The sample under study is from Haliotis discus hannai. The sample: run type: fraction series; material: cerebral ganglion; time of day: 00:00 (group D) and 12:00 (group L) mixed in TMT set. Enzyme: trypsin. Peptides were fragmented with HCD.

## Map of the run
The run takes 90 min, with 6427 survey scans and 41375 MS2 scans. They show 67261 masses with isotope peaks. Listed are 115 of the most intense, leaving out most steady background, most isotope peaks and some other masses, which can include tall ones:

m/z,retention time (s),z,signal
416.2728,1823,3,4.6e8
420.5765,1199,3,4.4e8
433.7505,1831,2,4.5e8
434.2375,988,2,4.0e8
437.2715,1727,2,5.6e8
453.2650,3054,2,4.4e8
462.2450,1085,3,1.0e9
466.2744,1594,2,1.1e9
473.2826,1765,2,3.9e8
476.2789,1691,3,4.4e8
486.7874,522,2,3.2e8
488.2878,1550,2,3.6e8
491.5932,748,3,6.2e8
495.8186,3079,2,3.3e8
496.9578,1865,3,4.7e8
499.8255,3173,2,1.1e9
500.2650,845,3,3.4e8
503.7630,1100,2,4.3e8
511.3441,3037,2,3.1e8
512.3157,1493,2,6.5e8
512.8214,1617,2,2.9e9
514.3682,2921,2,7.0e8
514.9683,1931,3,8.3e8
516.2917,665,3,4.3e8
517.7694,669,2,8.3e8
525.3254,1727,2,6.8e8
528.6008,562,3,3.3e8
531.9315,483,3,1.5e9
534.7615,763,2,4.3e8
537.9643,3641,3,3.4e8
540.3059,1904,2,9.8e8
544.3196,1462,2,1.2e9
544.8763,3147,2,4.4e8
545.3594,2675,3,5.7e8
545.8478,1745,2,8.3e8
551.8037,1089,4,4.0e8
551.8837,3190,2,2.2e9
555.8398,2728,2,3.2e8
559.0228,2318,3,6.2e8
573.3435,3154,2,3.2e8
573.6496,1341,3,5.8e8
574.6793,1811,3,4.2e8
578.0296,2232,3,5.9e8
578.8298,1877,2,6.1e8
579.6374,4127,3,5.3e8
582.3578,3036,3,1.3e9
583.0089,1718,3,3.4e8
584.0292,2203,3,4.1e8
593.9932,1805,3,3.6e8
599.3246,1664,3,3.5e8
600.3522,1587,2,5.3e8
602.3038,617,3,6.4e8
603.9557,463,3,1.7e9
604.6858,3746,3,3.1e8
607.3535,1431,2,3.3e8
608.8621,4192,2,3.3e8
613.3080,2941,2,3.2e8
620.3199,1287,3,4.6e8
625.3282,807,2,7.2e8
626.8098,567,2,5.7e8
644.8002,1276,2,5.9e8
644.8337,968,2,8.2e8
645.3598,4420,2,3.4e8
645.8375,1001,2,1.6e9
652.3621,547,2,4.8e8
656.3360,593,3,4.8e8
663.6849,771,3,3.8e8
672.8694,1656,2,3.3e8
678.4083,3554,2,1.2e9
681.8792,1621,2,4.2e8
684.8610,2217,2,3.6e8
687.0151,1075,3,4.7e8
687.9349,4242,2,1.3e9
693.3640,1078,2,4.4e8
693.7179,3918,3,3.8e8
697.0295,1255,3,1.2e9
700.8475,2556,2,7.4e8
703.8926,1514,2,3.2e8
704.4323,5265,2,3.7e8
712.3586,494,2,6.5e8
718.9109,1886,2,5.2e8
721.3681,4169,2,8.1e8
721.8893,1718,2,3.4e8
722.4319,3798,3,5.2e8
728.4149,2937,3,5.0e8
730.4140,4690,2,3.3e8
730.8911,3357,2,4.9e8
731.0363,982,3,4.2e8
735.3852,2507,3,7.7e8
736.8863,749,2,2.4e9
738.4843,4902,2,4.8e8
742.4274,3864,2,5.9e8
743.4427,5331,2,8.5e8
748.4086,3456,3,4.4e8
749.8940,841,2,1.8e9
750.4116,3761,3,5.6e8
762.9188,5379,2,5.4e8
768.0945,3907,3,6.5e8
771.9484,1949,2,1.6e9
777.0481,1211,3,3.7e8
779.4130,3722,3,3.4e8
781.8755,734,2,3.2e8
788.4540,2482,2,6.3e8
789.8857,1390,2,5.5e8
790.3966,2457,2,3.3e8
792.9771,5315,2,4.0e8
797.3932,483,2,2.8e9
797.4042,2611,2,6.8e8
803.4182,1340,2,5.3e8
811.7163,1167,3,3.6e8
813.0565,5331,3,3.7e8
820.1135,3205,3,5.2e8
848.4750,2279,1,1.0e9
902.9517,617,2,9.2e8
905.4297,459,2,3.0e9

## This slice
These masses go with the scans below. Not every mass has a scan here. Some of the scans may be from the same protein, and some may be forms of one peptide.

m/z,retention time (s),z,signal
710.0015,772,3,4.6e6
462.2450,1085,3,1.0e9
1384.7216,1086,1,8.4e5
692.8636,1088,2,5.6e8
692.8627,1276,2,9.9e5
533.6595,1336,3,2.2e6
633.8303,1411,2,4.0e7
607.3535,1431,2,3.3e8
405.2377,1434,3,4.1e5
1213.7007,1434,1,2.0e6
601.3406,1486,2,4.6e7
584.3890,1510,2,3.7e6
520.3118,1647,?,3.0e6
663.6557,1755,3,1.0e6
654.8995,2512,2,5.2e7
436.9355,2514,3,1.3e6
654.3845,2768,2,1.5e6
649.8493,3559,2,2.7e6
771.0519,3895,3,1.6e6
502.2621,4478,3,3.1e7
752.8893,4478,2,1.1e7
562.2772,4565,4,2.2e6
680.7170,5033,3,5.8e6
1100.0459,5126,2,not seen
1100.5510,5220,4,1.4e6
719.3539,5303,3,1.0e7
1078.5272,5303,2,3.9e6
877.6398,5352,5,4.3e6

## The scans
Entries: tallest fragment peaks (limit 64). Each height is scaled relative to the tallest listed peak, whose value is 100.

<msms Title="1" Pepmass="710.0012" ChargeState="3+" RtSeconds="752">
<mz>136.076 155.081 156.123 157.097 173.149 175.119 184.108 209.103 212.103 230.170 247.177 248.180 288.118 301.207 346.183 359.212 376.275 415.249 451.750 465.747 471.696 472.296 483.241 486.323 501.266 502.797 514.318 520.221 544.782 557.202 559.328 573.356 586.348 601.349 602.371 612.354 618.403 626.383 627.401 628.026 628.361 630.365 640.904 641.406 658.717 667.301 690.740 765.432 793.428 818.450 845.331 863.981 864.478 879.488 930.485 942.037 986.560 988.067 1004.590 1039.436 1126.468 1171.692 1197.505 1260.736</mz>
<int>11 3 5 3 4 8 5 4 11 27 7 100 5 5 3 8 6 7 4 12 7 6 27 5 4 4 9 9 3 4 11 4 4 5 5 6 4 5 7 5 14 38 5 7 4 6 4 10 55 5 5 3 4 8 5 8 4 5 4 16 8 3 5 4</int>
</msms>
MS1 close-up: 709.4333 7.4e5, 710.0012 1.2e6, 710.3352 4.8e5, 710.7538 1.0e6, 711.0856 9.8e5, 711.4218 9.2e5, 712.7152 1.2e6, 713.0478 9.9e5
Best hit: (+229.16)-EISAYHASPPSC(+57.02)DHNGR isolated at M+1 - very strong
Source protein: Hemocyanin type 1 (A0A7R6RYX0, Haliotis discus)
Fragment assignments:
m/z 175.119: y1
m/z 346.183: y3
m/z 483.241: y4
m/z 845.331: y7
m/z 471.696: y8++
m/z 1039.436: y9
m/z 520.221: y9++
m/z 1126.468: y10
m/z 1197.505: y11
m/z 359.212: b1
m/z 472.296: b2
m/z 559.328: b3
m/z 630.365: b4
m/z 793.428: b5
m/z 930.485: b6
m/z 465.747: b6++
m/z 501.266: b7++
m/z 544.782: b8++
m/z 612.354: b4-H2O
m/z 602.371: a4
m/z 765.432: a5
m/z 209.103: internal HA
m/z 557.202: internal PPSC(+57.02)D
m/z 136.076: imm. Y
m/z 230.170: tag ion

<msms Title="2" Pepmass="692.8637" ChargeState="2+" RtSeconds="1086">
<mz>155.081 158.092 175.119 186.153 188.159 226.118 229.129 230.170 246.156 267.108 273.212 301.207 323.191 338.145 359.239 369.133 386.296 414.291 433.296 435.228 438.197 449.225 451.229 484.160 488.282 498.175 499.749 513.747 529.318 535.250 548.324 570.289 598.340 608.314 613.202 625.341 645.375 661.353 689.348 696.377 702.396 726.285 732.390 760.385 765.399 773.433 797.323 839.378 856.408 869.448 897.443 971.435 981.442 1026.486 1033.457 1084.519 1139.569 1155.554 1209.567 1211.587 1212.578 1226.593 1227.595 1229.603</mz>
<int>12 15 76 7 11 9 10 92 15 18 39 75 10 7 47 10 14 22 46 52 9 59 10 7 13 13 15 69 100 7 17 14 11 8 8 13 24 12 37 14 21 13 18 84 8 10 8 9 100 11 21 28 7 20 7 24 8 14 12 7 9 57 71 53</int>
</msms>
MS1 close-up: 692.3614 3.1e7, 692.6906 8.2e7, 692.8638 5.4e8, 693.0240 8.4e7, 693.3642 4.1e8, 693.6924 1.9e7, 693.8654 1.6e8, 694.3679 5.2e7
Best hit: (+229.16)-AIDC(+57.02)AHELAR - very strong
Source protein: Hemocyanin type 1 (A0A7R6RYX0, Haliotis discus)
Fragment assignments:
m/z 175.119: y1
m/z 246.156: y2
m/z 359.239: y3
m/z 488.282: y4
m/z 625.341: y5
m/z 696.377: y6
m/z 856.408: y7
m/z 971.435: y8
m/z 1084.519: y9
m/z 301.207: b1
m/z 414.291: b2
m/z 529.318: b3
m/z 689.348: b4
m/z 760.385: b5
m/z 897.443: b6
m/z 449.225: b6++
m/z 1026.486: b7
m/z 513.747: b7++
m/z 1139.569: b8
m/z 570.289: b8++
m/z 158.092: y1-NH3
m/z 229.129: y2-NH3
m/z 608.314: y5-NH3
m/z 839.378: y7-NH3
m/z 273.212: a1
m/z 386.296: a2
m/z 661.353: a4
m/z 732.390: a5
m/z 869.448: a6
m/z 267.108: internal HE
m/z 338.145: internal AHE
m/z 369.133: internal C(+57.02)AH
m/z 451.229: internal AHEL
m/z 484.160: internal DC(+57.02)AH
m/z 498.175: internal C(+57.02)AHE
m/z 230.170: tag ion

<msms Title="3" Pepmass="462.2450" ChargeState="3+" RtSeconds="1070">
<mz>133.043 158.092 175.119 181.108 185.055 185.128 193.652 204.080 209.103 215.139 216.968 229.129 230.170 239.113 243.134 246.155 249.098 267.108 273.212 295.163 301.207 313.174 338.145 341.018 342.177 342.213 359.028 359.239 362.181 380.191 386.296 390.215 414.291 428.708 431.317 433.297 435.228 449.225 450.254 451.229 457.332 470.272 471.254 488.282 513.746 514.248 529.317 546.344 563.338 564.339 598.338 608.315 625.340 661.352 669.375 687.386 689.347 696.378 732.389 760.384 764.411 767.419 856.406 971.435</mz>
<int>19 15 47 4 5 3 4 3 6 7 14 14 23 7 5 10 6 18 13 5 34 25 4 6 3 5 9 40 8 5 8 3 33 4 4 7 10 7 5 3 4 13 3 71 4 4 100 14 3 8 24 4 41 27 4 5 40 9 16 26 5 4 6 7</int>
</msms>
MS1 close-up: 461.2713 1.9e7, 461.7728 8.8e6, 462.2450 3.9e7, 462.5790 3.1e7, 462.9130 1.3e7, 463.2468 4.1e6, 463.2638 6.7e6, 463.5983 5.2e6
The same neutral mass as scan 2, in a different charge state and at about the same time. Recurring here: scan 2's y1, y2, y3, y4, y5, y6, y7 and y8.
Best hit: (+229.16)-AIDC(+57.02)AHELAR - very strong
Source protein: Hemocyanin type 1 (A0A7R6RYX0, Haliotis discus)
Fragment assignments:
m/z 175.119: y1
m/z 246.155: y2
m/z 359.239: y3
m/z 488.282: y4
m/z 625.340: y5
m/z 313.174: y5++
m/z 696.378: y6
m/z 856.406: y7
m/z 428.708: y7++
m/z 971.435: y8
m/z 301.207: b1
m/z 414.291: b2
m/z 529.317: b3
m/z 689.347: b4
m/z 760.384: b5
m/z 449.225: b6++
m/z 513.746: b7++
m/z 158.092: y1-NH3
m/z 229.129: y2-NH3
m/z 342.213: y3-NH3
m/z 470.272: y4-H2O
m/z 471.254: y4-NH3
m/z 608.315: y5-NH3
m/z 273.212: a1
m/z 386.296: a2
m/z 661.352: a4
m/z 732.389: a5
m/z 181.108: internal AH-CO
m/z 185.128: internal LA
m/z 209.103: internal AH
m/z 215.139: internal EL-CO
m/z 239.113: internal HE-CO
m/z 243.134: internal EL
m/z 249.098: internal HE-H2O
m/z 267.108: internal HE
m/z 338.145: internal AHE
m/z 362.181: internal HEL-H2O
m/z 380.191: internal HEL
m/z 451.229: internal AHEL
m/z 133.043: imm. C(cam)
m/z 230.170: tag ion
m/z 514.248: b7++ 13C

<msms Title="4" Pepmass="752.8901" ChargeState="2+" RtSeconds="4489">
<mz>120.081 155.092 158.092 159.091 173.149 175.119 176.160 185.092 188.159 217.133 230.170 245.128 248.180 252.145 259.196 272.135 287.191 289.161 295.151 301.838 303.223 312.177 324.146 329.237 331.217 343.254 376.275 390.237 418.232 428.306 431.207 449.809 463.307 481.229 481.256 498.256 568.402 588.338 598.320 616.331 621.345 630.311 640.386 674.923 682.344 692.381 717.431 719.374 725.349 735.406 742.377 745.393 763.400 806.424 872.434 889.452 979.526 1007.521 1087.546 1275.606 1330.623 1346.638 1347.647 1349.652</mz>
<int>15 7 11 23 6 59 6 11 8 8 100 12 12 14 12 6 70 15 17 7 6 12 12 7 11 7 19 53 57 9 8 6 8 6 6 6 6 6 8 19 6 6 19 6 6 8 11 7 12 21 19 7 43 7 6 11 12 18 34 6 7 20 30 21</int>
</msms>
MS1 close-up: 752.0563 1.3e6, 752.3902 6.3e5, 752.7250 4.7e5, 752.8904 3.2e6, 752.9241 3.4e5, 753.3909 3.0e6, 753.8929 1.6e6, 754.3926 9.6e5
Best hit: (+229.16)-GMPTFPFWHR - very strong
Source protein: Hemocyanin type 1 (A0A7R6RYX0, Haliotis discus)
Fragment assignments:
m/z 175.119: y1
m/z 312.177: y2
m/z 498.256: y3
m/z 742.377: y5
m/z 889.452: y6
m/z 1087.546: y8
m/z 287.191: b1
m/z 418.232: b2
m/z 616.331: b4
m/z 763.400: b5
m/z 1007.521: b7
m/z 158.092: y1-NH3
m/z 295.151: y2-NH3
m/z 481.229: y3-NH3
m/z 725.349: y5-NH3
m/z 598.320: b4-H2O
m/z 745.393: b5-H2O
m/z 259.196: a1
m/z 390.237: a2
m/z 588.338: a4
m/z 735.406: a5
m/z 979.526: a7
m/z 217.133: internal FP-CO
m/z 245.128: internal FP
m/z 324.146: internal WH
m/z 431.207: internal PFW
m/z 120.081: imm. F
m/z 159.091: imm. W
m/z 230.170: tag ion

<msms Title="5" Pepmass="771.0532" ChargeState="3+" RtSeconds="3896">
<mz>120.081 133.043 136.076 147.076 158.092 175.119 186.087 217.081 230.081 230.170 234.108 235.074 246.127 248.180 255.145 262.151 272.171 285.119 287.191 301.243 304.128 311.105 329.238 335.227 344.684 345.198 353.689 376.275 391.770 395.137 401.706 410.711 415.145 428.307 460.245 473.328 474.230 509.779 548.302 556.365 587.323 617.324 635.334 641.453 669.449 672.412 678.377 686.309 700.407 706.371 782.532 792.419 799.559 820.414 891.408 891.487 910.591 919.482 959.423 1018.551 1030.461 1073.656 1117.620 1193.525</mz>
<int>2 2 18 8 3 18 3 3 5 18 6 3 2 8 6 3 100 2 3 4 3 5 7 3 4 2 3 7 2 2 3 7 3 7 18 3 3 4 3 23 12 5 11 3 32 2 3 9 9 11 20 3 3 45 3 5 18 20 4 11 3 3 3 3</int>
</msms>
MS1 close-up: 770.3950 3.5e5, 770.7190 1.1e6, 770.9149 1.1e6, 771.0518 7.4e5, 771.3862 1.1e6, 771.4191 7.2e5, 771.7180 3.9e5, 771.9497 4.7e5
Best hit: (+229.16)-GFGGSANVVVYAC(+57.02)LPDSDPR isolated at M+1 - very strong
Source protein: Hemocyanin type 1 (A0A7R6RYX0, Haliotis discus)
Fragment assignments:
m/z 175.119: y1
m/z 272.171: y2
m/z 474.230: y4
m/z 686.309: y6
m/z 959.423: y8
m/z 1030.461: y9
m/z 1193.525: y10
m/z 287.191: b1
m/z 548.302: b4
m/z 635.334: b5
m/z 706.371: b6
m/z 820.414: b7
m/z 919.482: b8
m/z 1018.551: b9
m/z 1117.620: b10
m/z 158.092: y1-NH3
m/z 255.145: y2-NH3
m/z 617.324: b5-H2O
m/z 678.377: a6
m/z 792.419: a7
m/z 891.487: a8
m/z 186.087: internal AN
m/z 395.137: internal YAC(+57.02)
m/z 415.145: internal PDSD
m/z 120.081: imm. F
m/z 133.043: imm. C(cam)
m/z 136.076: imm. Y
m/z 230.170: tag ion

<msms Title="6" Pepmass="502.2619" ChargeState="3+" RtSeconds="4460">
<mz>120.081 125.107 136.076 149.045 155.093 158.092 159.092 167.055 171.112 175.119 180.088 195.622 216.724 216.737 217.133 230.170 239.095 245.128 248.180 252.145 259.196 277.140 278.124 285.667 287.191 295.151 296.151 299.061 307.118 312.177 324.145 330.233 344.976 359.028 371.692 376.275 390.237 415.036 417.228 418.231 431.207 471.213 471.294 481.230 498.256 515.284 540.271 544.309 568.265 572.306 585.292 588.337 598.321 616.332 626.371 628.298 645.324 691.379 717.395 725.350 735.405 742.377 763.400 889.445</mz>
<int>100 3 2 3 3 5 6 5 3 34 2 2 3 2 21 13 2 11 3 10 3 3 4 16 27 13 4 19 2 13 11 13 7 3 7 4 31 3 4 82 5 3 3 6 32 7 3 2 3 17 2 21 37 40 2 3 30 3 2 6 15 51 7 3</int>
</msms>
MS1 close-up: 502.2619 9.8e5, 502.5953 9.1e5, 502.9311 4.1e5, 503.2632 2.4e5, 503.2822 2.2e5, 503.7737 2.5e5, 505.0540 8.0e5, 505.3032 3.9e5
Same neutral mass as scan 4, at another charge and at about the same time. The peaks in common include that scan's b2, b4, b5, y1, y2, y3, y5 and y6.
Best hit: (+229.16)-GMPTFPFWHR - very strong
Source protein: Hemocyanin type 1 (A0A7R6RYX0, Haliotis discus)
Fragment assignments:
m/z 175.119: y1
m/z 312.177: y2
m/z 498.256: y3
m/z 645.324: y4
m/z 742.377: y5
m/z 371.692: y5++
m/z 889.445: y6
m/z 287.191: b1
m/z 418.231: b2
m/z 515.284: b3
m/z 616.332: b4
m/z 763.400: b5
m/z 158.092: y1-NH3
m/z 295.151: y2-NH3
m/z 481.230: y3-NH3
m/z 628.298: y4-NH3
m/z 725.350: y5-NH3
m/z 598.321: b4-H2O
m/z 259.196: a1
m/z 390.237: a2
m/z 588.337: a4
m/z 735.405: a5
m/z 217.133: internal FP-CO
m/z 245.128: internal FP
m/z 296.151: internal WH-CO
m/z 324.145: internal WH
m/z 431.207: internal PFW
m/z 471.213: internal FWH
m/z 568.265: internal PFWH
m/z 120.081: imm. F
m/z 159.092: imm. W
m/z 230.170: tag ion

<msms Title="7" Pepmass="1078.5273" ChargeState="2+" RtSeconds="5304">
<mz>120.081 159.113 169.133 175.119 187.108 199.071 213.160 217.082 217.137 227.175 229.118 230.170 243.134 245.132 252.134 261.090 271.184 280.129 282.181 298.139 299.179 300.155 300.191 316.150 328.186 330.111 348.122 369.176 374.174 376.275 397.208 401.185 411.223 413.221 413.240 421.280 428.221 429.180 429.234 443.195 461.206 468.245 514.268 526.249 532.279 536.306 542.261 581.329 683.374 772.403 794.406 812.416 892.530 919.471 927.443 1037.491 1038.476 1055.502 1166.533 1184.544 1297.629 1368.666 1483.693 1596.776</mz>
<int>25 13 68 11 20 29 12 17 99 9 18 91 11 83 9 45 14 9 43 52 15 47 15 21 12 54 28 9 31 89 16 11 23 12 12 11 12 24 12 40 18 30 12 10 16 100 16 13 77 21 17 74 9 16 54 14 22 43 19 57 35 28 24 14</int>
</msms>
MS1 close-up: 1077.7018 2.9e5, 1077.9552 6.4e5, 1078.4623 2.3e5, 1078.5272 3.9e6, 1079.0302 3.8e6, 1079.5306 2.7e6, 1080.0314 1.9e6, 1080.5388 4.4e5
Best hit: LMESVLDALEQDEFC(+57.02)K(+229.16) - very strong
Source protein: Hemocyanin type 1 (A0A7R6RYX0, Haliotis discus)
Fragment assignments:
m/z 376.275: y1
m/z 536.306: y2
m/z 683.374: y3
m/z 812.416: y4
m/z 927.443: y5
m/z 1055.502: y6
m/z 1184.544: y7
m/z 1297.629: y8
m/z 1368.666: y9
m/z 1483.693: y10
m/z 1596.776: y11
m/z 245.132: b2
m/z 374.174: b3
m/z 461.206: b4
m/z 794.406: y4-H2O
m/z 1037.491: y6-H2O
m/z 1038.476: y6-NH3
m/z 1166.533: y7-H2O
m/z 443.195: b4-H2O
m/z 542.261: b5-H2O
m/z 217.137: a2
m/z 159.113: internal SV-CO
m/z 187.108: internal SV
m/z 199.071: internal ES-H2O
m/z 213.160: internal VL
m/z 217.082: internal ES
m/z 229.118: internal LD
m/z 243.134: internal LE
m/z 261.090: internal ME
m/z 282.181: internal SVL-H2O
m/z 298.139: internal ESV-H2O
m/z 300.155: internal LDA
m/z 300.191: internal SVL
m/z 316.150: internal ESV
m/z 328.186: internal VLD
m/z 330.111: internal MES-H2O
m/z 348.122: internal MES
m/z 413.240: internal LDAL
m/z 429.234: internal ESVL
m/z 120.081: imm. F
m/z 230.170: tag ion

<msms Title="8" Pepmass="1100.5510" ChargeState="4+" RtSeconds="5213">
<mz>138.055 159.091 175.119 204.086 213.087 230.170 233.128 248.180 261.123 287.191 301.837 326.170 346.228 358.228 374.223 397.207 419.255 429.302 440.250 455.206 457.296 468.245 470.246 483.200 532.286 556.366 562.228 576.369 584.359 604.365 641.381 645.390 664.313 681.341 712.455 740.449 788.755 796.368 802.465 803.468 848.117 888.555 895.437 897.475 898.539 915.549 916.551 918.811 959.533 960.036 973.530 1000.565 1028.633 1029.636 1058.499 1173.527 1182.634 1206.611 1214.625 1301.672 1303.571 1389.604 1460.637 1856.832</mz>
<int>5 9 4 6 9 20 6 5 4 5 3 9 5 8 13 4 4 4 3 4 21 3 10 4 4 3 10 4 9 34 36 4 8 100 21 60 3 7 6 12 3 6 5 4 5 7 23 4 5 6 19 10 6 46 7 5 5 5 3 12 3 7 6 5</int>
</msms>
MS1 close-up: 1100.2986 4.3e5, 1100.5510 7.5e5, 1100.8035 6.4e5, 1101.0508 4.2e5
Best hit: (+229.16)-GSPIGVPYWDWTK(+229.16)PM(+15.99)THLPDLAASEDYVDPNGHTR isolated at M+2 - moderate; else (+229.16)-GSPIGVPYWDWTK(+229.16)P(+15.99)MTHLPDLAASEDYVDPNGHTR isolated at M+2 - very weak
The doubt is over which residue is modified.
Source protein: Hemocyanin type 1 (A0A7R6RYX0, Haliotis discus)
Fragment assignments (top candidate):
m/z 175.119: y1
m/z 470.246: y4
m/z 681.341: y6
m/z 796.368: y7
m/z 895.437: y8
m/z 1058.499: y9
m/z 1173.527: y10
m/z 1389.604: y12
m/z 1460.637: y13
m/z 1856.832: y17
m/z 287.191: b1
m/z 374.223: b2
m/z 584.359: b4
m/z 641.381: b5
m/z 740.449: b6
m/z 1000.565: b8
m/z 1301.672: b10
m/z 973.530: b13++
m/z 1214.625: b17++
m/z 664.313: y6-NH3
m/z 346.228: a2
m/z 556.366: a4
m/z 712.455: a6
m/z 213.087: internal PD
m/z 233.128: internal PY-CO
m/z 261.123: internal PY
m/z 326.170: internal LPD
m/z 397.207: internal PDLA
m/z 468.245: internal PDLAA
m/z 483.200: internal PM(+15.99)TH
m/z 562.228: internal PYWD
m/z 645.390: internal WTK(+229.16)
m/z 159.091: imm. W
m/z 230.170: tag ion

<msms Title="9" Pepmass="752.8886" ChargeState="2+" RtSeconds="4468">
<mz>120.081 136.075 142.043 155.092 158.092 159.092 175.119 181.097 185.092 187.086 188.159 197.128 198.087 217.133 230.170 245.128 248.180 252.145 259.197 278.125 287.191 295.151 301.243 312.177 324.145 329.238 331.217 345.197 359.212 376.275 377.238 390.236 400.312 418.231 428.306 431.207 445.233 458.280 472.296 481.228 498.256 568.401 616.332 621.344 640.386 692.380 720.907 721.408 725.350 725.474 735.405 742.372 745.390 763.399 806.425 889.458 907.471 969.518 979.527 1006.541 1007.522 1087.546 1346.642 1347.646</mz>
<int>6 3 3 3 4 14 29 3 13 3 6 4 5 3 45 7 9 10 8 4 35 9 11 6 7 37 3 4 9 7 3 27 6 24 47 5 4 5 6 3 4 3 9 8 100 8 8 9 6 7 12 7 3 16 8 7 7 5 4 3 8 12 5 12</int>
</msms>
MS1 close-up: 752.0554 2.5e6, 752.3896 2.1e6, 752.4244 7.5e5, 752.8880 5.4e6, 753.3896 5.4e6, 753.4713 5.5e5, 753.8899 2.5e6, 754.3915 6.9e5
Same neutral mass as scan 6, at another charge and at about the same time. Recurring here: scan 6's b1, b2, b4, b5, y1, y2, y3 and y5.
Best hit: (+229.16)-GMPTFPFWHR - very strong
Source protein: Hemocyanin type 1 (A0A7R6RYX0, Haliotis discus)
Fragment assignments:
m/z 175.119: y1
m/z 312.177: y2
m/z 498.256: y3
m/z 742.372: y5
m/z 1087.546: y8
m/z 287.191: b1
m/z 418.231: b2
m/z 616.332: b4
m/z 763.399: b5
m/z 1007.522: b7
m/z 158.092: y1-NH3
m/z 295.151: y2-NH3
m/z 481.228: y3-NH3
m/z 725.350: y5-NH3
m/z 745.390: b5-H2O
m/z 259.197: a1
m/z 390.236: a2
m/z 735.405: a5
m/z 979.527: a7
m/z 431.207: internal PFW
m/z 120.081: imm. F
m/z 159.092: imm. W
m/z 230.170: tag ion

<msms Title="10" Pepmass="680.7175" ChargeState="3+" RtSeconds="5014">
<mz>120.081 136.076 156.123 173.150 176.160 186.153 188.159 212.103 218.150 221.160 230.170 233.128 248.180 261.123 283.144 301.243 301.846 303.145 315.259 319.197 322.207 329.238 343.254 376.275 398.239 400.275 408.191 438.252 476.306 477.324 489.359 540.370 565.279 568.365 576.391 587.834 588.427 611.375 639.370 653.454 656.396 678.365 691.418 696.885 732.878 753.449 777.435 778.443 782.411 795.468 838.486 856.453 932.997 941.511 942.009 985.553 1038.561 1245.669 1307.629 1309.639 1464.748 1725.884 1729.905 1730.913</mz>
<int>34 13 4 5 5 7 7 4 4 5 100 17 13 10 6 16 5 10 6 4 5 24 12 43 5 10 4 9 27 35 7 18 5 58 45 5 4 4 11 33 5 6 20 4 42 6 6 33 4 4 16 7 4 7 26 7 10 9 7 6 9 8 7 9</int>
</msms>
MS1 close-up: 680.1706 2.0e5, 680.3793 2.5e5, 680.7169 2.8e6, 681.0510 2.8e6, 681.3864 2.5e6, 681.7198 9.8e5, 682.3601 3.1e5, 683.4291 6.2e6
Best hit: (+229.16)-VFYRPYFFDVTK(+229.16) - very strong
Source protein: Hemocyanin type 1 (A0A7R6RYX0, Haliotis discus)
Fragment assignments:
m/z 376.275: y1
m/z 477.324: y2
m/z 576.391: y3
m/z 691.418: y4
m/z 838.486: y5
m/z 985.553: y6
m/z 1245.669: y8
m/z 856.453: y11++
m/z 329.238: b1
m/z 476.306: b2
m/z 639.370: b3
m/z 795.468: b4
m/z 398.239: b4++
m/z 1464.748: b9
m/z 732.878: b9++
m/z 782.411: b10++
m/z 778.443: b4-NH3
m/z 438.252: b5-NH3++
m/z 1038.561: b6-NH3
m/z 301.243: a1
m/z 611.375: a3
m/z 233.128: internal PY-CO
m/z 261.123: internal PY
m/z 408.191: internal PYF
m/z 120.081: imm. F
m/z 136.076: imm. Y
m/z 230.170: tag ion

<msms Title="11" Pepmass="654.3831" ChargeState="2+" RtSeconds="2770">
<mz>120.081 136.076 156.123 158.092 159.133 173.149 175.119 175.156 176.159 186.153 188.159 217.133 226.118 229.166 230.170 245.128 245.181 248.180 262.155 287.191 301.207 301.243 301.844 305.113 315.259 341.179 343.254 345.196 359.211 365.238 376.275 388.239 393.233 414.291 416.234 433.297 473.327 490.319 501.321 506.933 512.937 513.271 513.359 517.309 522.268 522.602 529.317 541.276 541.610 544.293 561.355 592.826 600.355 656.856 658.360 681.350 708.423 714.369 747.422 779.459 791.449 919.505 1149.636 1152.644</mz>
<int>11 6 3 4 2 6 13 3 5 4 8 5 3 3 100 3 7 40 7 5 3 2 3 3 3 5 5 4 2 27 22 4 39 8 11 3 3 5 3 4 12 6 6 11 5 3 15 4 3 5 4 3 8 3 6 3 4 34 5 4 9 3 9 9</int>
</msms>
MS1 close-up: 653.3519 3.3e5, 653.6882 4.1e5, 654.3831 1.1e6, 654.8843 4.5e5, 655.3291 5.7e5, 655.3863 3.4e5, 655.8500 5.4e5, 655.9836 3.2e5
Best hit: (+229.16)-GEIAFANK(+229.16) - strong
Source protein: Hemocyanin type 1 (A0A7R6RYX0, Haliotis discus)
Fragment assignments:
m/z 376.275: y1
m/z 490.319: y2
m/z 561.355: y3
m/z 708.423: y4
m/z 779.459: y5
m/z 287.191: b1
m/z 416.234: b2
m/z 529.317: b3
m/z 600.355: b4
m/z 747.422: b5
m/z 388.239: a2
m/z 501.321: a3
m/z 120.081: imm. F
m/z 230.170: tag ion

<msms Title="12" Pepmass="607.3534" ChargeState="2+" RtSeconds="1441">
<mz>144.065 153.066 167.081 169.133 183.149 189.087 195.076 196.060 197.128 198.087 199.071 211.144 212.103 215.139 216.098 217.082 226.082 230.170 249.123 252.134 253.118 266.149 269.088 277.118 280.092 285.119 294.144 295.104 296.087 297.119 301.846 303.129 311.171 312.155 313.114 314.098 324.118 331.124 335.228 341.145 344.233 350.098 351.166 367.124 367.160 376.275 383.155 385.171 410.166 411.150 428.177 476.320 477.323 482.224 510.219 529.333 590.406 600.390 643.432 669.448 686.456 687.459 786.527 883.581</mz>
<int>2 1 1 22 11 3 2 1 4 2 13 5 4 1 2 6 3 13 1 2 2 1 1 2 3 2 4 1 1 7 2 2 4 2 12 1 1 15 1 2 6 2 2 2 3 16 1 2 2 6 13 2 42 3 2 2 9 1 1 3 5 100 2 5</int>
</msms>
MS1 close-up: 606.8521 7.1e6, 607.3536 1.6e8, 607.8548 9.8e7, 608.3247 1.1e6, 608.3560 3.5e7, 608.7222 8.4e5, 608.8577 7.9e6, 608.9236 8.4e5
Best hit: DTNPVPITK(+229.16) - very strong
Source protein: Hemocyanin type 1 (A0A7R6RYX0, Haliotis discus)
Fragment assignments:
m/z 376.275: y1
m/z 477.323: y2
m/z 590.406: y3
m/z 687.459: y4
m/z 344.233: y4++
m/z 786.527: y5
m/z 883.581: y6
m/z 217.082: b2
m/z 331.124: b3
m/z 428.177: b4
m/z 669.448: y4-H2O
m/z 335.228: y4-H2O++
m/z 199.071: b2-H2O
m/z 313.114: b3-H2O
m/z 314.098: b3-NH3
m/z 410.166: b4-H2O
m/z 411.150: b4-NH3
m/z 510.219: b5-NH3
m/z 189.087: a2
m/z 303.129: a3
m/z 169.133: internal PV-CO
m/z 183.149: internal PI-CO
m/z 197.128: internal PV
m/z 198.087: internal TN-H2O
m/z 211.144: internal PI
m/z 212.103: internal NP
m/z 215.139: internal IT
m/z 216.098: internal TN
m/z 311.171: internal NPV
m/z 230.170: tag ion

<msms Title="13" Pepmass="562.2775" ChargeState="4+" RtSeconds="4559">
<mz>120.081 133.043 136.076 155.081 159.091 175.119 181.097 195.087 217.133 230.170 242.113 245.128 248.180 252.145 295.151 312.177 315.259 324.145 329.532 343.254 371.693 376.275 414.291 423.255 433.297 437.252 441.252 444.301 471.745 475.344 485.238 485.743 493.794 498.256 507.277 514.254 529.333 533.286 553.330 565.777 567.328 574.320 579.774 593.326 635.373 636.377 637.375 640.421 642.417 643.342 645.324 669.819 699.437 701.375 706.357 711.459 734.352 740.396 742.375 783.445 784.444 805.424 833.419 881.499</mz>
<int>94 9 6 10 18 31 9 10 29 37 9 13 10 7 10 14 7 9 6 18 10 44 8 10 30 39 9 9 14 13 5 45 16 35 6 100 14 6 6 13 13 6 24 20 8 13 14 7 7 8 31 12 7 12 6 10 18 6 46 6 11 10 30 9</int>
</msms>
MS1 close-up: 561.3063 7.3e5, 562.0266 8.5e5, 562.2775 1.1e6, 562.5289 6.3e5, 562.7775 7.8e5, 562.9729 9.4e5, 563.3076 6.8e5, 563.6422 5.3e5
Best hit: (+229.16)-IAC(+57.02)C(+57.02)VHGMPTFPFWHR isolated at M+1 - very strong
Source protein: Hemocyanin type 1 (A0A7R6RYX0, Haliotis discus)
Fragment assignments:
m/z 175.119: y1
m/z 312.177: y2
m/z 498.256: y3
m/z 645.324: y4
m/z 742.375: y5
m/z 371.693: y5++
m/z 343.254: b1
m/z 414.291: b2
m/z 574.320: b3
m/z 734.352: b4
m/z 833.419: b5
m/z 485.743: b6++
m/z 514.254: b7++
m/z 579.774: b8++
m/z 295.151: y2-NH3
m/z 669.819: b10-H2O++
m/z 315.259: a1
m/z 706.357: a4
m/z 805.424: a5
m/z 195.087: internal HG
m/z 217.133: internal FP-CO
m/z 245.128: internal FP
m/z 324.145: internal WH
m/z 120.081: imm. F
m/z 133.043: imm. C(cam)
m/z 159.091: imm. W
m/z 230.170: tag ion

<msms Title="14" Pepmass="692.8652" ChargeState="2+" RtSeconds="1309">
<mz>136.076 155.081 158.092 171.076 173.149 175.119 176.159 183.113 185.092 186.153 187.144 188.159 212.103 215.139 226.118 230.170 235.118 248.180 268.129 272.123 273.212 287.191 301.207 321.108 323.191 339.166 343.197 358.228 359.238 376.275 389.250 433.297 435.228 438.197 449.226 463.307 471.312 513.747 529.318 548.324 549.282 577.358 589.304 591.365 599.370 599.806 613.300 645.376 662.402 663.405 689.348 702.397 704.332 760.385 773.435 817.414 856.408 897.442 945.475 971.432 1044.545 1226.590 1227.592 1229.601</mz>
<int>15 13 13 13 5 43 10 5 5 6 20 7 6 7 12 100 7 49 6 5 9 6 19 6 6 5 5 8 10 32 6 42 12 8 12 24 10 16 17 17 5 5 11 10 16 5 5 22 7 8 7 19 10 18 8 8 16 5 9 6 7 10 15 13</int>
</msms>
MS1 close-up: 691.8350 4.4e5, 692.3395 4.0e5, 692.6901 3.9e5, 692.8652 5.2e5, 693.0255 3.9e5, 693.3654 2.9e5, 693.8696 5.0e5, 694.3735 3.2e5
The same neutral mass as scan 3, at another charge, but 4 min later. Shared peaks include scan 3's b4, b5, b6++, b7++, y1, y3, y7 and y8.
Best hit: (+229.16)-AIDC(+57.02)AHELAR - very strong
Source protein: Hemocyanin type 1 (A0A7R6RYX0, Haliotis discus)
Fragment assignments:
m/z 175.119: y1
m/z 359.238: y3
m/z 856.408: y7
m/z 971.432: y8
m/z 301.207: b1
m/z 529.318: b3
m/z 689.348: b4
m/z 760.385: b5
m/z 897.442: b6
m/z 449.226: b6++
m/z 513.747: b7++
m/z 158.092: y1-NH3
m/z 273.212: a1
m/z 230.170: tag ion

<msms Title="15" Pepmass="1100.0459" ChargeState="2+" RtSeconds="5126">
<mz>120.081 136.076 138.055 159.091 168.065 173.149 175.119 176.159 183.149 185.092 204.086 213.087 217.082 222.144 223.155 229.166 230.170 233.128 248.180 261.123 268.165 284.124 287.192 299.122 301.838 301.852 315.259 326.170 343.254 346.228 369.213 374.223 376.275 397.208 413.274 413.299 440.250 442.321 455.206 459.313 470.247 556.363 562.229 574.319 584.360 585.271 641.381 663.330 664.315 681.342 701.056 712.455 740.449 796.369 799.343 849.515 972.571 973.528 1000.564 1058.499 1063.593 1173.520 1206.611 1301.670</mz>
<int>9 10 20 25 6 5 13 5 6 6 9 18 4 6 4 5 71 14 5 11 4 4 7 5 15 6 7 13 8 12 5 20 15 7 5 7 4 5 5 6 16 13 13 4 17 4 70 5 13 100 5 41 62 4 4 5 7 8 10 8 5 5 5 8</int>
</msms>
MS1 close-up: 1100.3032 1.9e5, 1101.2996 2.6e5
Best hit: (+229.16)-LPDLAASEDYVDPNGHTR - moderate
Source protein: Hemocyanin type 1 (A0A7R6RYX0, Haliotis discus), if the peptide is right
Fragment assignments:
m/z 175.119: y1
m/z 470.247: y4
m/z 681.342: y6
m/z 796.369: y7
m/z 1058.499: y9
m/z 1173.520: y10
m/z 343.254: b1
m/z 663.330: y6-H2O
m/z 664.315: y6-NH3
m/z 315.259: a1
m/z 326.170: internal PDL
m/z 397.208: internal PDLA
m/z 136.076: imm. Y
m/z 230.170: tag ion

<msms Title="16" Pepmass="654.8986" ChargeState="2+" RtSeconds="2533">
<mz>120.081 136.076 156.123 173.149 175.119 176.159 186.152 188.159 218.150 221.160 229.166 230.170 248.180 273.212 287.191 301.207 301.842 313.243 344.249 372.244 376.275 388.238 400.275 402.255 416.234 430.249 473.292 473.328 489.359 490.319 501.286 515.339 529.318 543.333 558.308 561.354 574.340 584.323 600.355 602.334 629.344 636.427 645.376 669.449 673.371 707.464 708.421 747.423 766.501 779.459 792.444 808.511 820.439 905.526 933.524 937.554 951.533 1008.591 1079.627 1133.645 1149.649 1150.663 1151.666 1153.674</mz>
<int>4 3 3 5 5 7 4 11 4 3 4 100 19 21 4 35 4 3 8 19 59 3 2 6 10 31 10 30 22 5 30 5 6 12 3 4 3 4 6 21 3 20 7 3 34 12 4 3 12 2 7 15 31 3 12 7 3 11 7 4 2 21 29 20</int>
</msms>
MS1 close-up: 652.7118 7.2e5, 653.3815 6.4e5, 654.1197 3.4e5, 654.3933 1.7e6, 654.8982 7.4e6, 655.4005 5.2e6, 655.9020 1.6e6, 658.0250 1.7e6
Best hit: (+229.16)-GEIAFANK(+229.16) isolated at M+1 - strong
Source protein: Hemocyanin type 1 (A0A7R6RYX0, Haliotis discus)
Fragment assignments:
m/z 376.275: y1
m/z 490.319: y2
m/z 561.354: y3
m/z 708.421: y4
m/z 779.459: y5
m/z 287.191: b1
m/z 416.234: b2
m/z 529.318: b3
m/z 600.355: b4
m/z 747.423: b5
m/z 473.292: y2-NH3
m/z 388.238: a2
m/z 120.081: imm. F
m/z 230.170: tag ion

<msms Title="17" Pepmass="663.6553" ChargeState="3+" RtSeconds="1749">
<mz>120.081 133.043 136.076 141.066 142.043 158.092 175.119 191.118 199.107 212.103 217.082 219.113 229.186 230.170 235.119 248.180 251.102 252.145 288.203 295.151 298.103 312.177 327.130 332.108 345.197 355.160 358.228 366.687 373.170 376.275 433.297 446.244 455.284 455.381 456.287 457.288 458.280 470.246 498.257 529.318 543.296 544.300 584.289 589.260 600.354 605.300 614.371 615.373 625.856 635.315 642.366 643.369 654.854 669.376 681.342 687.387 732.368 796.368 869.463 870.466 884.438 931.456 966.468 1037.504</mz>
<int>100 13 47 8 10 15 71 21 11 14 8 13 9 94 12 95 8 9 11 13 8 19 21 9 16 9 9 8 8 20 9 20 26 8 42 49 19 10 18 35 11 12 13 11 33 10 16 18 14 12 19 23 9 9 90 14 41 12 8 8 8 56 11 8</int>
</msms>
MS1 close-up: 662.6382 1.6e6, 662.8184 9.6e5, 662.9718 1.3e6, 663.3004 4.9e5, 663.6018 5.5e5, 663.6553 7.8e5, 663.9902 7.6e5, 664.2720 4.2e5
Best hit: (+229.16)-DLAASEDYVDPNGHTR - strong
Source protein: Hemocyanin type 1 (A0A7R6RYX0, Haliotis discus)
Fragment assignments:
m/z 175.119: y1
m/z 470.246: y4
m/z 584.289: y5
m/z 681.342: y6
m/z 796.368: y7
m/z 345.197: b1
m/z 458.280: b2
m/z 529.318: b3
m/z 600.354: b4
m/z 687.387: b5
m/z 931.456: b7
m/z 158.092: y1-NH3
m/z 669.376: b5-H2O
m/z 327.130: internal DPN
m/z 332.108: internal SED
m/z 136.076: imm. Y
m/z 230.170: tag ion

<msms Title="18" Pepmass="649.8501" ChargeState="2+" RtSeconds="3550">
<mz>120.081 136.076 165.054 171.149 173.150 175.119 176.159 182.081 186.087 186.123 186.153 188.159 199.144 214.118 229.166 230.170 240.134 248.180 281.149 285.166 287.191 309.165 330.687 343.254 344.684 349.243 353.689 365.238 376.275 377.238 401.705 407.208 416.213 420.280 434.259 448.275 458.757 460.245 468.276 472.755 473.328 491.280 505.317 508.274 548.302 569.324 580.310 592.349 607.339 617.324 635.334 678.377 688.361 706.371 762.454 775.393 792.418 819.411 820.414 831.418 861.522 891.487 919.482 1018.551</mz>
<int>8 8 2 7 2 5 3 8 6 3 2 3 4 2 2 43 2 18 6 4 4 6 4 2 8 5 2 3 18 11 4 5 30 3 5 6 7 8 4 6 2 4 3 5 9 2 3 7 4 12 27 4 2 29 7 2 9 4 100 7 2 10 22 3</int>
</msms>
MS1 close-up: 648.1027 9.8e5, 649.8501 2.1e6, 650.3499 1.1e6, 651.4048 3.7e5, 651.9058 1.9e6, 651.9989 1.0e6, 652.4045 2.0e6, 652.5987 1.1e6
Best hit: (+229.16)-GFGGSANVVVY - very strong
Source protein: Hemocyanin type 1 (A0A7R6RYX0, Haliotis discus)
Fragment assignments:
m/z 182.081: y1
m/z 281.149: y2
m/z 287.191: b1
m/z 434.259: b2
m/z 491.280: b3
m/z 548.302: b4
m/z 635.334: b5
m/z 706.371: b6
m/z 820.414: b7
m/z 919.482: b8
m/z 1018.551: b9
m/z 617.324: b5-H2O
m/z 688.361: b6-H2O
m/z 607.339: a5
m/z 678.377: a6
m/z 792.418: a7
m/z 891.487: a8
m/z 171.149: internal VV-CO
m/z 186.087: internal AN
m/z 186.123: internal NV-CO
m/z 199.144: internal VV
m/z 214.118: internal NV
m/z 120.081: imm. F
m/z 136.076: imm. Y
m/z 230.170: tag ion

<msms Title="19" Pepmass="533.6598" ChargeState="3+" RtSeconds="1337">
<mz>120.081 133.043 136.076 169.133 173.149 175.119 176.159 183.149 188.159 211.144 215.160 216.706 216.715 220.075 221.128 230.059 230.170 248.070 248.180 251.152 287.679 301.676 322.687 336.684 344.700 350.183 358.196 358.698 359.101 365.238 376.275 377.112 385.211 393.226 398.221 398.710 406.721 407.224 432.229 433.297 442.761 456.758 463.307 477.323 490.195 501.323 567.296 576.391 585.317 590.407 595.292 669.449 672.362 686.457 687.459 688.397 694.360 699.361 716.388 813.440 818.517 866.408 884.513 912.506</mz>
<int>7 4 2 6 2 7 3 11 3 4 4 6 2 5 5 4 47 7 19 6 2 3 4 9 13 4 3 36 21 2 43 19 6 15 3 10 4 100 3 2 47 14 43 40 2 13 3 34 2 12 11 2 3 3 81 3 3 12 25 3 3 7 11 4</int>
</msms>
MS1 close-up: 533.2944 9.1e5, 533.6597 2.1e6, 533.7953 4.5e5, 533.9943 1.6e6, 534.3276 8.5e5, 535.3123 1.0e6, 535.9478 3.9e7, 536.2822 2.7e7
Compared with scan 12, this peptide measures about 385.27 Da heavier. Recurring here: scan 12's y1, y2, y3 and y4. Shifted by that mass: scan 12's b3 to 716.388 (b4 here), b4 to 813.440 (b5 here).
Best hit: (+229.16)-RDTNPVPITK(+229.16) - very strong
Source protein: Hemocyanin type 1 (A0A7R6RYX0, Haliotis discus)
Fragment assignments:
m/z 376.275: y1
m/z 477.323: y2
m/z 590.407: y3
m/z 687.459: y4
m/z 251.152: b2++
m/z 301.676: b3++
m/z 716.388: b4
m/z 358.698: b4++
m/z 813.440: b5
m/z 407.224: b5++
m/z 912.506: b6
m/z 456.758: b6++
m/z 669.449: y4-H2O
m/z 585.317: b3-NH3
m/z 699.361: b4-NH3
m/z 350.183: b4-NH3++
m/z 398.221: b5-H2O++
m/z 398.710: b5-NH3++
m/z 688.397: a4
m/z 884.513: a6
m/z 183.149: internal PI-CO
m/z 211.144: internal PI
m/z 230.170: tag ion

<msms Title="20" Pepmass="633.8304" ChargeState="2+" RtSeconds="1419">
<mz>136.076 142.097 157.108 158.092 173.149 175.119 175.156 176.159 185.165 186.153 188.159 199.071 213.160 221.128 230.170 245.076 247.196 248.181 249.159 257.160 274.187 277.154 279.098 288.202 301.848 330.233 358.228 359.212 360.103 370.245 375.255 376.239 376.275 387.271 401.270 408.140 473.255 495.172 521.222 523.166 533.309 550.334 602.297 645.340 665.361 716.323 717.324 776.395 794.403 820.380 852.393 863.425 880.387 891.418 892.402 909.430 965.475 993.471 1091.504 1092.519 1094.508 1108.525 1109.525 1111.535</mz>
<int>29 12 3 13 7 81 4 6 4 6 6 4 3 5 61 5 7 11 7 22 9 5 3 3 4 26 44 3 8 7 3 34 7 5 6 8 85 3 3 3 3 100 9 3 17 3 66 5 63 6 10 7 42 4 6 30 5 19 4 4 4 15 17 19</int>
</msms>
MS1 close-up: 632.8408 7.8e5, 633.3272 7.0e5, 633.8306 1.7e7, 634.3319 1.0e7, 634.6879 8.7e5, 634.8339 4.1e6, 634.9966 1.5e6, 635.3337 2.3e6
Best hit: (+229.16)-QN(+0.98)EDYIVR - very strong
Source protein: Hemocyanin type 1 (A0A7R6RYX0, Haliotis discus)
Fragment assignments:
m/z 175.119: y1
m/z 274.187: y2
m/z 387.271: y3
m/z 550.334: y4
m/z 665.361: y5
m/z 794.403: y6
m/z 909.430: y7
m/z 358.228: b1
m/z 473.255: b2
m/z 602.297: b3
m/z 717.324: b4
m/z 880.387: b5
m/z 993.471: b6
m/z 157.108: y1-H2O
m/z 158.092: y1-NH3
m/z 257.160: y2-NH3
m/z 370.245: y3-NH3
m/z 533.309: y4-NH3
m/z 776.395: y6-H2O
m/z 891.418: y7-H2O
m/z 892.402: y7-NH3
m/z 330.233: a1
m/z 852.393: a5
m/z 965.475: a6
m/z 185.165: internal IV-CO
m/z 213.160: internal IV
m/z 245.076: internal N(+0.98)E
m/z 249.159: internal YI-CO
m/z 277.154: internal YI
m/z 279.098: internal DY
m/z 360.103: internal N(+0.98)ED
m/z 408.140: internal EDY
m/z 521.222: internal EDYI
m/z 523.166: internal N(+0.98)EDY
m/z 136.076: imm. Y
m/z 230.170: tag ion

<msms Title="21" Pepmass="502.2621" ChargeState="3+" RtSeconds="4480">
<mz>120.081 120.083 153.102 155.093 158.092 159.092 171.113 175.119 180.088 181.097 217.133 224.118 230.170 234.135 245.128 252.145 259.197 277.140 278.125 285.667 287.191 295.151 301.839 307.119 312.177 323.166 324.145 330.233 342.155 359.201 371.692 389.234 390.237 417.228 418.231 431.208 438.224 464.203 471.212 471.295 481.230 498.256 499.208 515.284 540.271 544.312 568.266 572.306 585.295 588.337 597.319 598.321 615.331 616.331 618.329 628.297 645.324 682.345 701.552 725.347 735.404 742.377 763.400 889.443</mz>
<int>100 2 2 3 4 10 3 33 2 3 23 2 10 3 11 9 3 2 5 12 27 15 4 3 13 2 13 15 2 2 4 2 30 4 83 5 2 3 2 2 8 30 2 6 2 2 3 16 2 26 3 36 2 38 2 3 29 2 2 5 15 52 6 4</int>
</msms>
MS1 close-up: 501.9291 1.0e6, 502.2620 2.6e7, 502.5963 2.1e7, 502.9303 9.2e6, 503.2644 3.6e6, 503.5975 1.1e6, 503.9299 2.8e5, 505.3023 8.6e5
Same precursor as scan 6 and at about the same time. Recurring here: scan 6's b5, y1, y2, y3, y4, y5, y5++ and y6.
Best hit: (+229.16)-GMPTFPFWHR - very strong
Source protein: Hemocyanin type 1 (A0A7R6RYX0, Haliotis discus)
Fragment assignments:
m/z 175.119: y1
m/z 312.177: y2
m/z 498.256: y3
m/z 645.324: y4
m/z 323.166: y4++
m/z 742.377: y5
m/z 371.692: y5++
m/z 889.443: y6
m/z 287.191: b1
m/z 418.231: b2
m/z 515.284: b3
m/z 616.331: b4
m/z 763.400: b5
m/z 158.092: y1-NH3
m/z 295.151: y2-NH3
m/z 481.230: y3-NH3
m/z 628.297: y4-NH3
m/z 725.347: y5-NH3
m/z 598.321: b4-H2O
m/z 259.197: a1
m/z 390.237: a2
m/z 588.337: a4
m/z 735.404: a5
m/z 217.133: internal FP-CO
m/z 245.128: internal FP
m/z 324.145: internal WH
m/z 431.208: internal PFW
m/z 471.212: internal FWH
m/z 568.266: internal PFWH
m/z 120.081: imm. F
m/z 159.092: imm. W
m/z 230.170: tag ion

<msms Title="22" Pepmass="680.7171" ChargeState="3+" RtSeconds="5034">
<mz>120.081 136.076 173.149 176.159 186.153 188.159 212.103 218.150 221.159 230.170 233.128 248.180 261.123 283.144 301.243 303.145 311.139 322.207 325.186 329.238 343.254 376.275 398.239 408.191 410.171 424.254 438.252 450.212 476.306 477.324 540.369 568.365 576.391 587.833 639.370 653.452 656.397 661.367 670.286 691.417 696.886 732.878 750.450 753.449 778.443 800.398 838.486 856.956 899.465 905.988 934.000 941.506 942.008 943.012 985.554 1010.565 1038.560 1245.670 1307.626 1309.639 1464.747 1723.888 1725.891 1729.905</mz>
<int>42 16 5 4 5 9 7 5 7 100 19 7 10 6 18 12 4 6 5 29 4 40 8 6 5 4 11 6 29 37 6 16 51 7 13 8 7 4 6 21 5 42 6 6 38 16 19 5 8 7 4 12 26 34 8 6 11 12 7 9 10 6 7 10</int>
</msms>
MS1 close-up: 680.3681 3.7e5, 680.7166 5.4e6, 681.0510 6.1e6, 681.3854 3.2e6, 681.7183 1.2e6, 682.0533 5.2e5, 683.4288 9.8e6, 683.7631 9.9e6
The same precursor as scan 10 and at about the same time. The peaks in common include that scan's b9++, y1, y2, y3, y4, y5, y6 and y8.
Best hit: (+229.16)-VFYRPYFFDVTK(+229.16) - very strong
Source protein: Hemocyanin type 1 (A0A7R6RYX0, Haliotis discus)
Fragment assignments:
m/z 376.275: y1
m/z 477.324: y2
m/z 576.391: y3
m/z 691.417: y4
m/z 838.486: y5
m/z 985.554: y6
m/z 1245.670: y8
m/z 329.238: b1
m/z 476.306: b2
m/z 639.370: b3
m/z 398.239: b4++
m/z 1464.747: b9
m/z 732.878: b9++
m/z 778.443: b4-NH3
m/z 438.252: b5-NH3++
m/z 1038.560: b6-NH3
m/z 301.243: a1
m/z 233.128: internal PY-CO
m/z 261.123: internal PY
m/z 283.144: internal FY-CO
m/z 311.139: internal FY
m/z 408.191: internal PYF
m/z 410.171: internal FFD
m/z 670.286: internal PYFFD
m/z 120.081: imm. F
m/z 136.076: imm. Y
m/z 230.170: tag ion

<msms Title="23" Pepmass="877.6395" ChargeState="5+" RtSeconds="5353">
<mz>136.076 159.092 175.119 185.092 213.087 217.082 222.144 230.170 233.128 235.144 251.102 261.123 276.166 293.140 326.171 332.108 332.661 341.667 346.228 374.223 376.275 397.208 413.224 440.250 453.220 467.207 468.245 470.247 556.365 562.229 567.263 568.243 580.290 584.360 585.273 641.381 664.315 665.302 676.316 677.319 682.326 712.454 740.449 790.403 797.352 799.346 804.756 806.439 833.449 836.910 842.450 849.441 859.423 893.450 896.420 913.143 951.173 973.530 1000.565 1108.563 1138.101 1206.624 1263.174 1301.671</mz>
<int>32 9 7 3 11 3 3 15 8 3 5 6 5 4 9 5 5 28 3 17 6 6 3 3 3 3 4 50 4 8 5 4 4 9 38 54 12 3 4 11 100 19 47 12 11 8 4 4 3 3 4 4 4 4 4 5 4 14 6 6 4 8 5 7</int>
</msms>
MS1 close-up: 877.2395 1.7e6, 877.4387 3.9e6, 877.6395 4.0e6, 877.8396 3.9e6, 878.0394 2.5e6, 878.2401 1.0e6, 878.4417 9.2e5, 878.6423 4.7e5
Best hit: (+229.16)-GSPIGVPYWDWTK(+229.16)PMTHLPDLAASEDYVDPN(+0.98)GHTR isolated at M+2 - strong
Source protein: Hemocyanin type 1 (A0A7R6RYX0, Haliotis discus)
Fragment assignments:
m/z 175.119: y1
m/z 276.166: y2
m/z 413.224: y3
m/z 470.247: y4
m/z 585.273: y5
m/z 293.140: y5++
m/z 682.326: y6
m/z 341.667: y6++
m/z 797.352: y7
m/z 896.420: y8
m/z 374.223: b2
m/z 584.360: b4
m/z 641.381: b5
m/z 740.449: b6
m/z 1000.565: b8
m/z 1301.671: b10
m/z 973.530: b13++
m/z 1138.101: b16++
m/z 1206.624: b17++
m/z 804.756: b17+++
m/z 1263.174: b18++
m/z 842.450: b18+++
m/z 913.143: b20+++
m/z 1108.563: b26+++
m/z 453.220: y4-NH3
m/z 567.263: y5-H2O
m/z 568.243: y5-NH3
m/z 664.315: y6-H2O
m/z 665.302: y6-NH3
m/z 332.661: y6-H2O++
m/z 346.228: a2
m/z 556.365: a4
m/z 712.454: a6
m/z 185.092: internal SP
m/z 213.087: internal PD
m/z 217.082: internal SE
m/z 233.128: internal PY-CO
m/z 261.123: internal PY
m/z 326.171: internal LPD
m/z 332.108: internal SED
m/z 397.208: internal PDLA
m/z 467.207: internal PMTH
m/z 468.245: internal PDLAA
m/z 562.229: internal PYWD
m/z 580.290: internal PMTHL
m/z 136.076: imm. Y
m/z 159.092: imm. W
m/z 230.170: tag ion

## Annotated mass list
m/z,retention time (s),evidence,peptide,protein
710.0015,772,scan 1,(+229.16)-EISAYHASPPSC(+57.02)DHNGR isolated at M+1,Hemocyanin type 1 (A0A7R6RYX0)
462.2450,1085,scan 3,(+229.16)-AIDC(+57.02)AHELAR,Hemocyanin type 1 (A0A7R6RYX0)
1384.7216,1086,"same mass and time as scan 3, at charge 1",(+229.16)-AIDC(+57.02)AHELAR,Hemocyanin type 1 (A0A7R6RYX0)
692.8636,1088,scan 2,(+229.16)-AIDC(+57.02)AHELAR,Hemocyanin type 1 (A0A7R6RYX0)
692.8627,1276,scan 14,(+229.16)-AIDC(+57.02)AHELAR,Hemocyanin type 1 (A0A7R6RYX0)
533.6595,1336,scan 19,(+229.16)-RDTNPVPITK(+229.16),Hemocyanin type 1 (A0A7R6RYX0)
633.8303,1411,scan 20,(+229.16)-QN(+0.98)EDYIVR,Hemocyanin type 1 (A0A7R6RYX0)
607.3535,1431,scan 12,DTNPVPITK(+229.16),Hemocyanin type 1 (A0A7R6RYX0)
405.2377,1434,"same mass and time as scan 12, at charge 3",DTNPVPITK(+229.16),Hemocyanin type 1 (A0A7R6RYX0)
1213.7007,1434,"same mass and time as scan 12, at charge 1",DTNPVPITK(+229.16),Hemocyanin type 1 (A0A7R6RYX0)
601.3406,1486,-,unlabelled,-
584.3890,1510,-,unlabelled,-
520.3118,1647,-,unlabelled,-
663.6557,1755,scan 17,(+229.16)-DLAASEDYVDPNGHTR,Hemocyanin type 1 (A0A7R6RYX0)
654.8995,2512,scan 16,(+229.16)-GEIAFANK(+229.16) isolated at M+1,Hemocyanin type 1 (A0A7R6RYX0)
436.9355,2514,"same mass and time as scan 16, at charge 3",(+229.16)-GEIAFANK(+229.16) isolated at M+1,Hemocyanin type 1 (A0A7R6RYX0)
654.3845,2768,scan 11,(+229.16)-GEIAFANK(+229.16),Hemocyanin type 1 (A0A7R6RYX0)
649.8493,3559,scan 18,(+229.16)-GFGGSANVVVY,Hemocyanin type 1 (A0A7R6RYX0)
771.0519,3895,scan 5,(+229.16)-GFGGSANVVVYAC(+57.02)LPDSDPR isolated at M+1,Hemocyanin type 1 (A0A7R6RYX0)
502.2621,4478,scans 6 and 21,(+229.16)-GMPTFPFWHR,Hemocyanin type 1 (A0A7R6RYX0)
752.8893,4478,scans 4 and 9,(+229.16)-GMPTFPFWHR,Hemocyanin type 1 (A0A7R6RYX0)
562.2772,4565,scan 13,(+229.16)-IAC(+57.02)C(+57.02)VHGMPTFPFWHR isolated at M+1,Hemocyanin type 1 (A0A7R6RYX0)
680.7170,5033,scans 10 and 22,(+229.16)-VFYRPYFFDVTK(+229.16),Hemocyanin type 1 (A0A7R6RYX0)
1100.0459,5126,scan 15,(+229.16)-LPDLAASEDYVDPNGHTR (uncertain),"Hemocyanin type 1 (A0A7R6RYX0), if the peptide is right"
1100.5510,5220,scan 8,(+229.16)-GSPIGVPYWDWTK(+229.16)PM(+15.99)THLPDLAASEDYVDPNGHTR isolated at M+2 (site uncertain),Hemocyanin type 1 (A0A7R6RYX0)
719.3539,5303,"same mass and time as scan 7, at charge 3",LMESVLDALEQDEFC(+57.02)K(+229.16),Hemocyanin type 1 (A0A7R6RYX0)
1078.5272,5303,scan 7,LMESVLDALEQDEFC(+57.02)K(+229.16),Hemocyanin type 1 (A0A7R6RYX0)
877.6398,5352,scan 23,(+229.16)-GSPIGVPYWDWTK(+229.16)PMTHLPDLAASEDYVDPN(+0.98)GHTR isolated at M+2,Hemocyanin type 1 (A0A7R6RYX0)

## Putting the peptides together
- Scans 1, 2, 3, 4, 5, 6, 7, 8, 9, 10, 11, 12, 13, 14, 16, 17, 18, 19, 20, 21, 22 and 23: 14 peptides of Hemocyanin type 1 (A0A7R6RYX0, Haliotis discus). These scans cover residues 54-70, 72-87, 143-150, 172-187, 250-259, 267-276, 328-347, 370-381, 435-442 and 523-557 of its 3420 residues. Scan 15 may belong here too.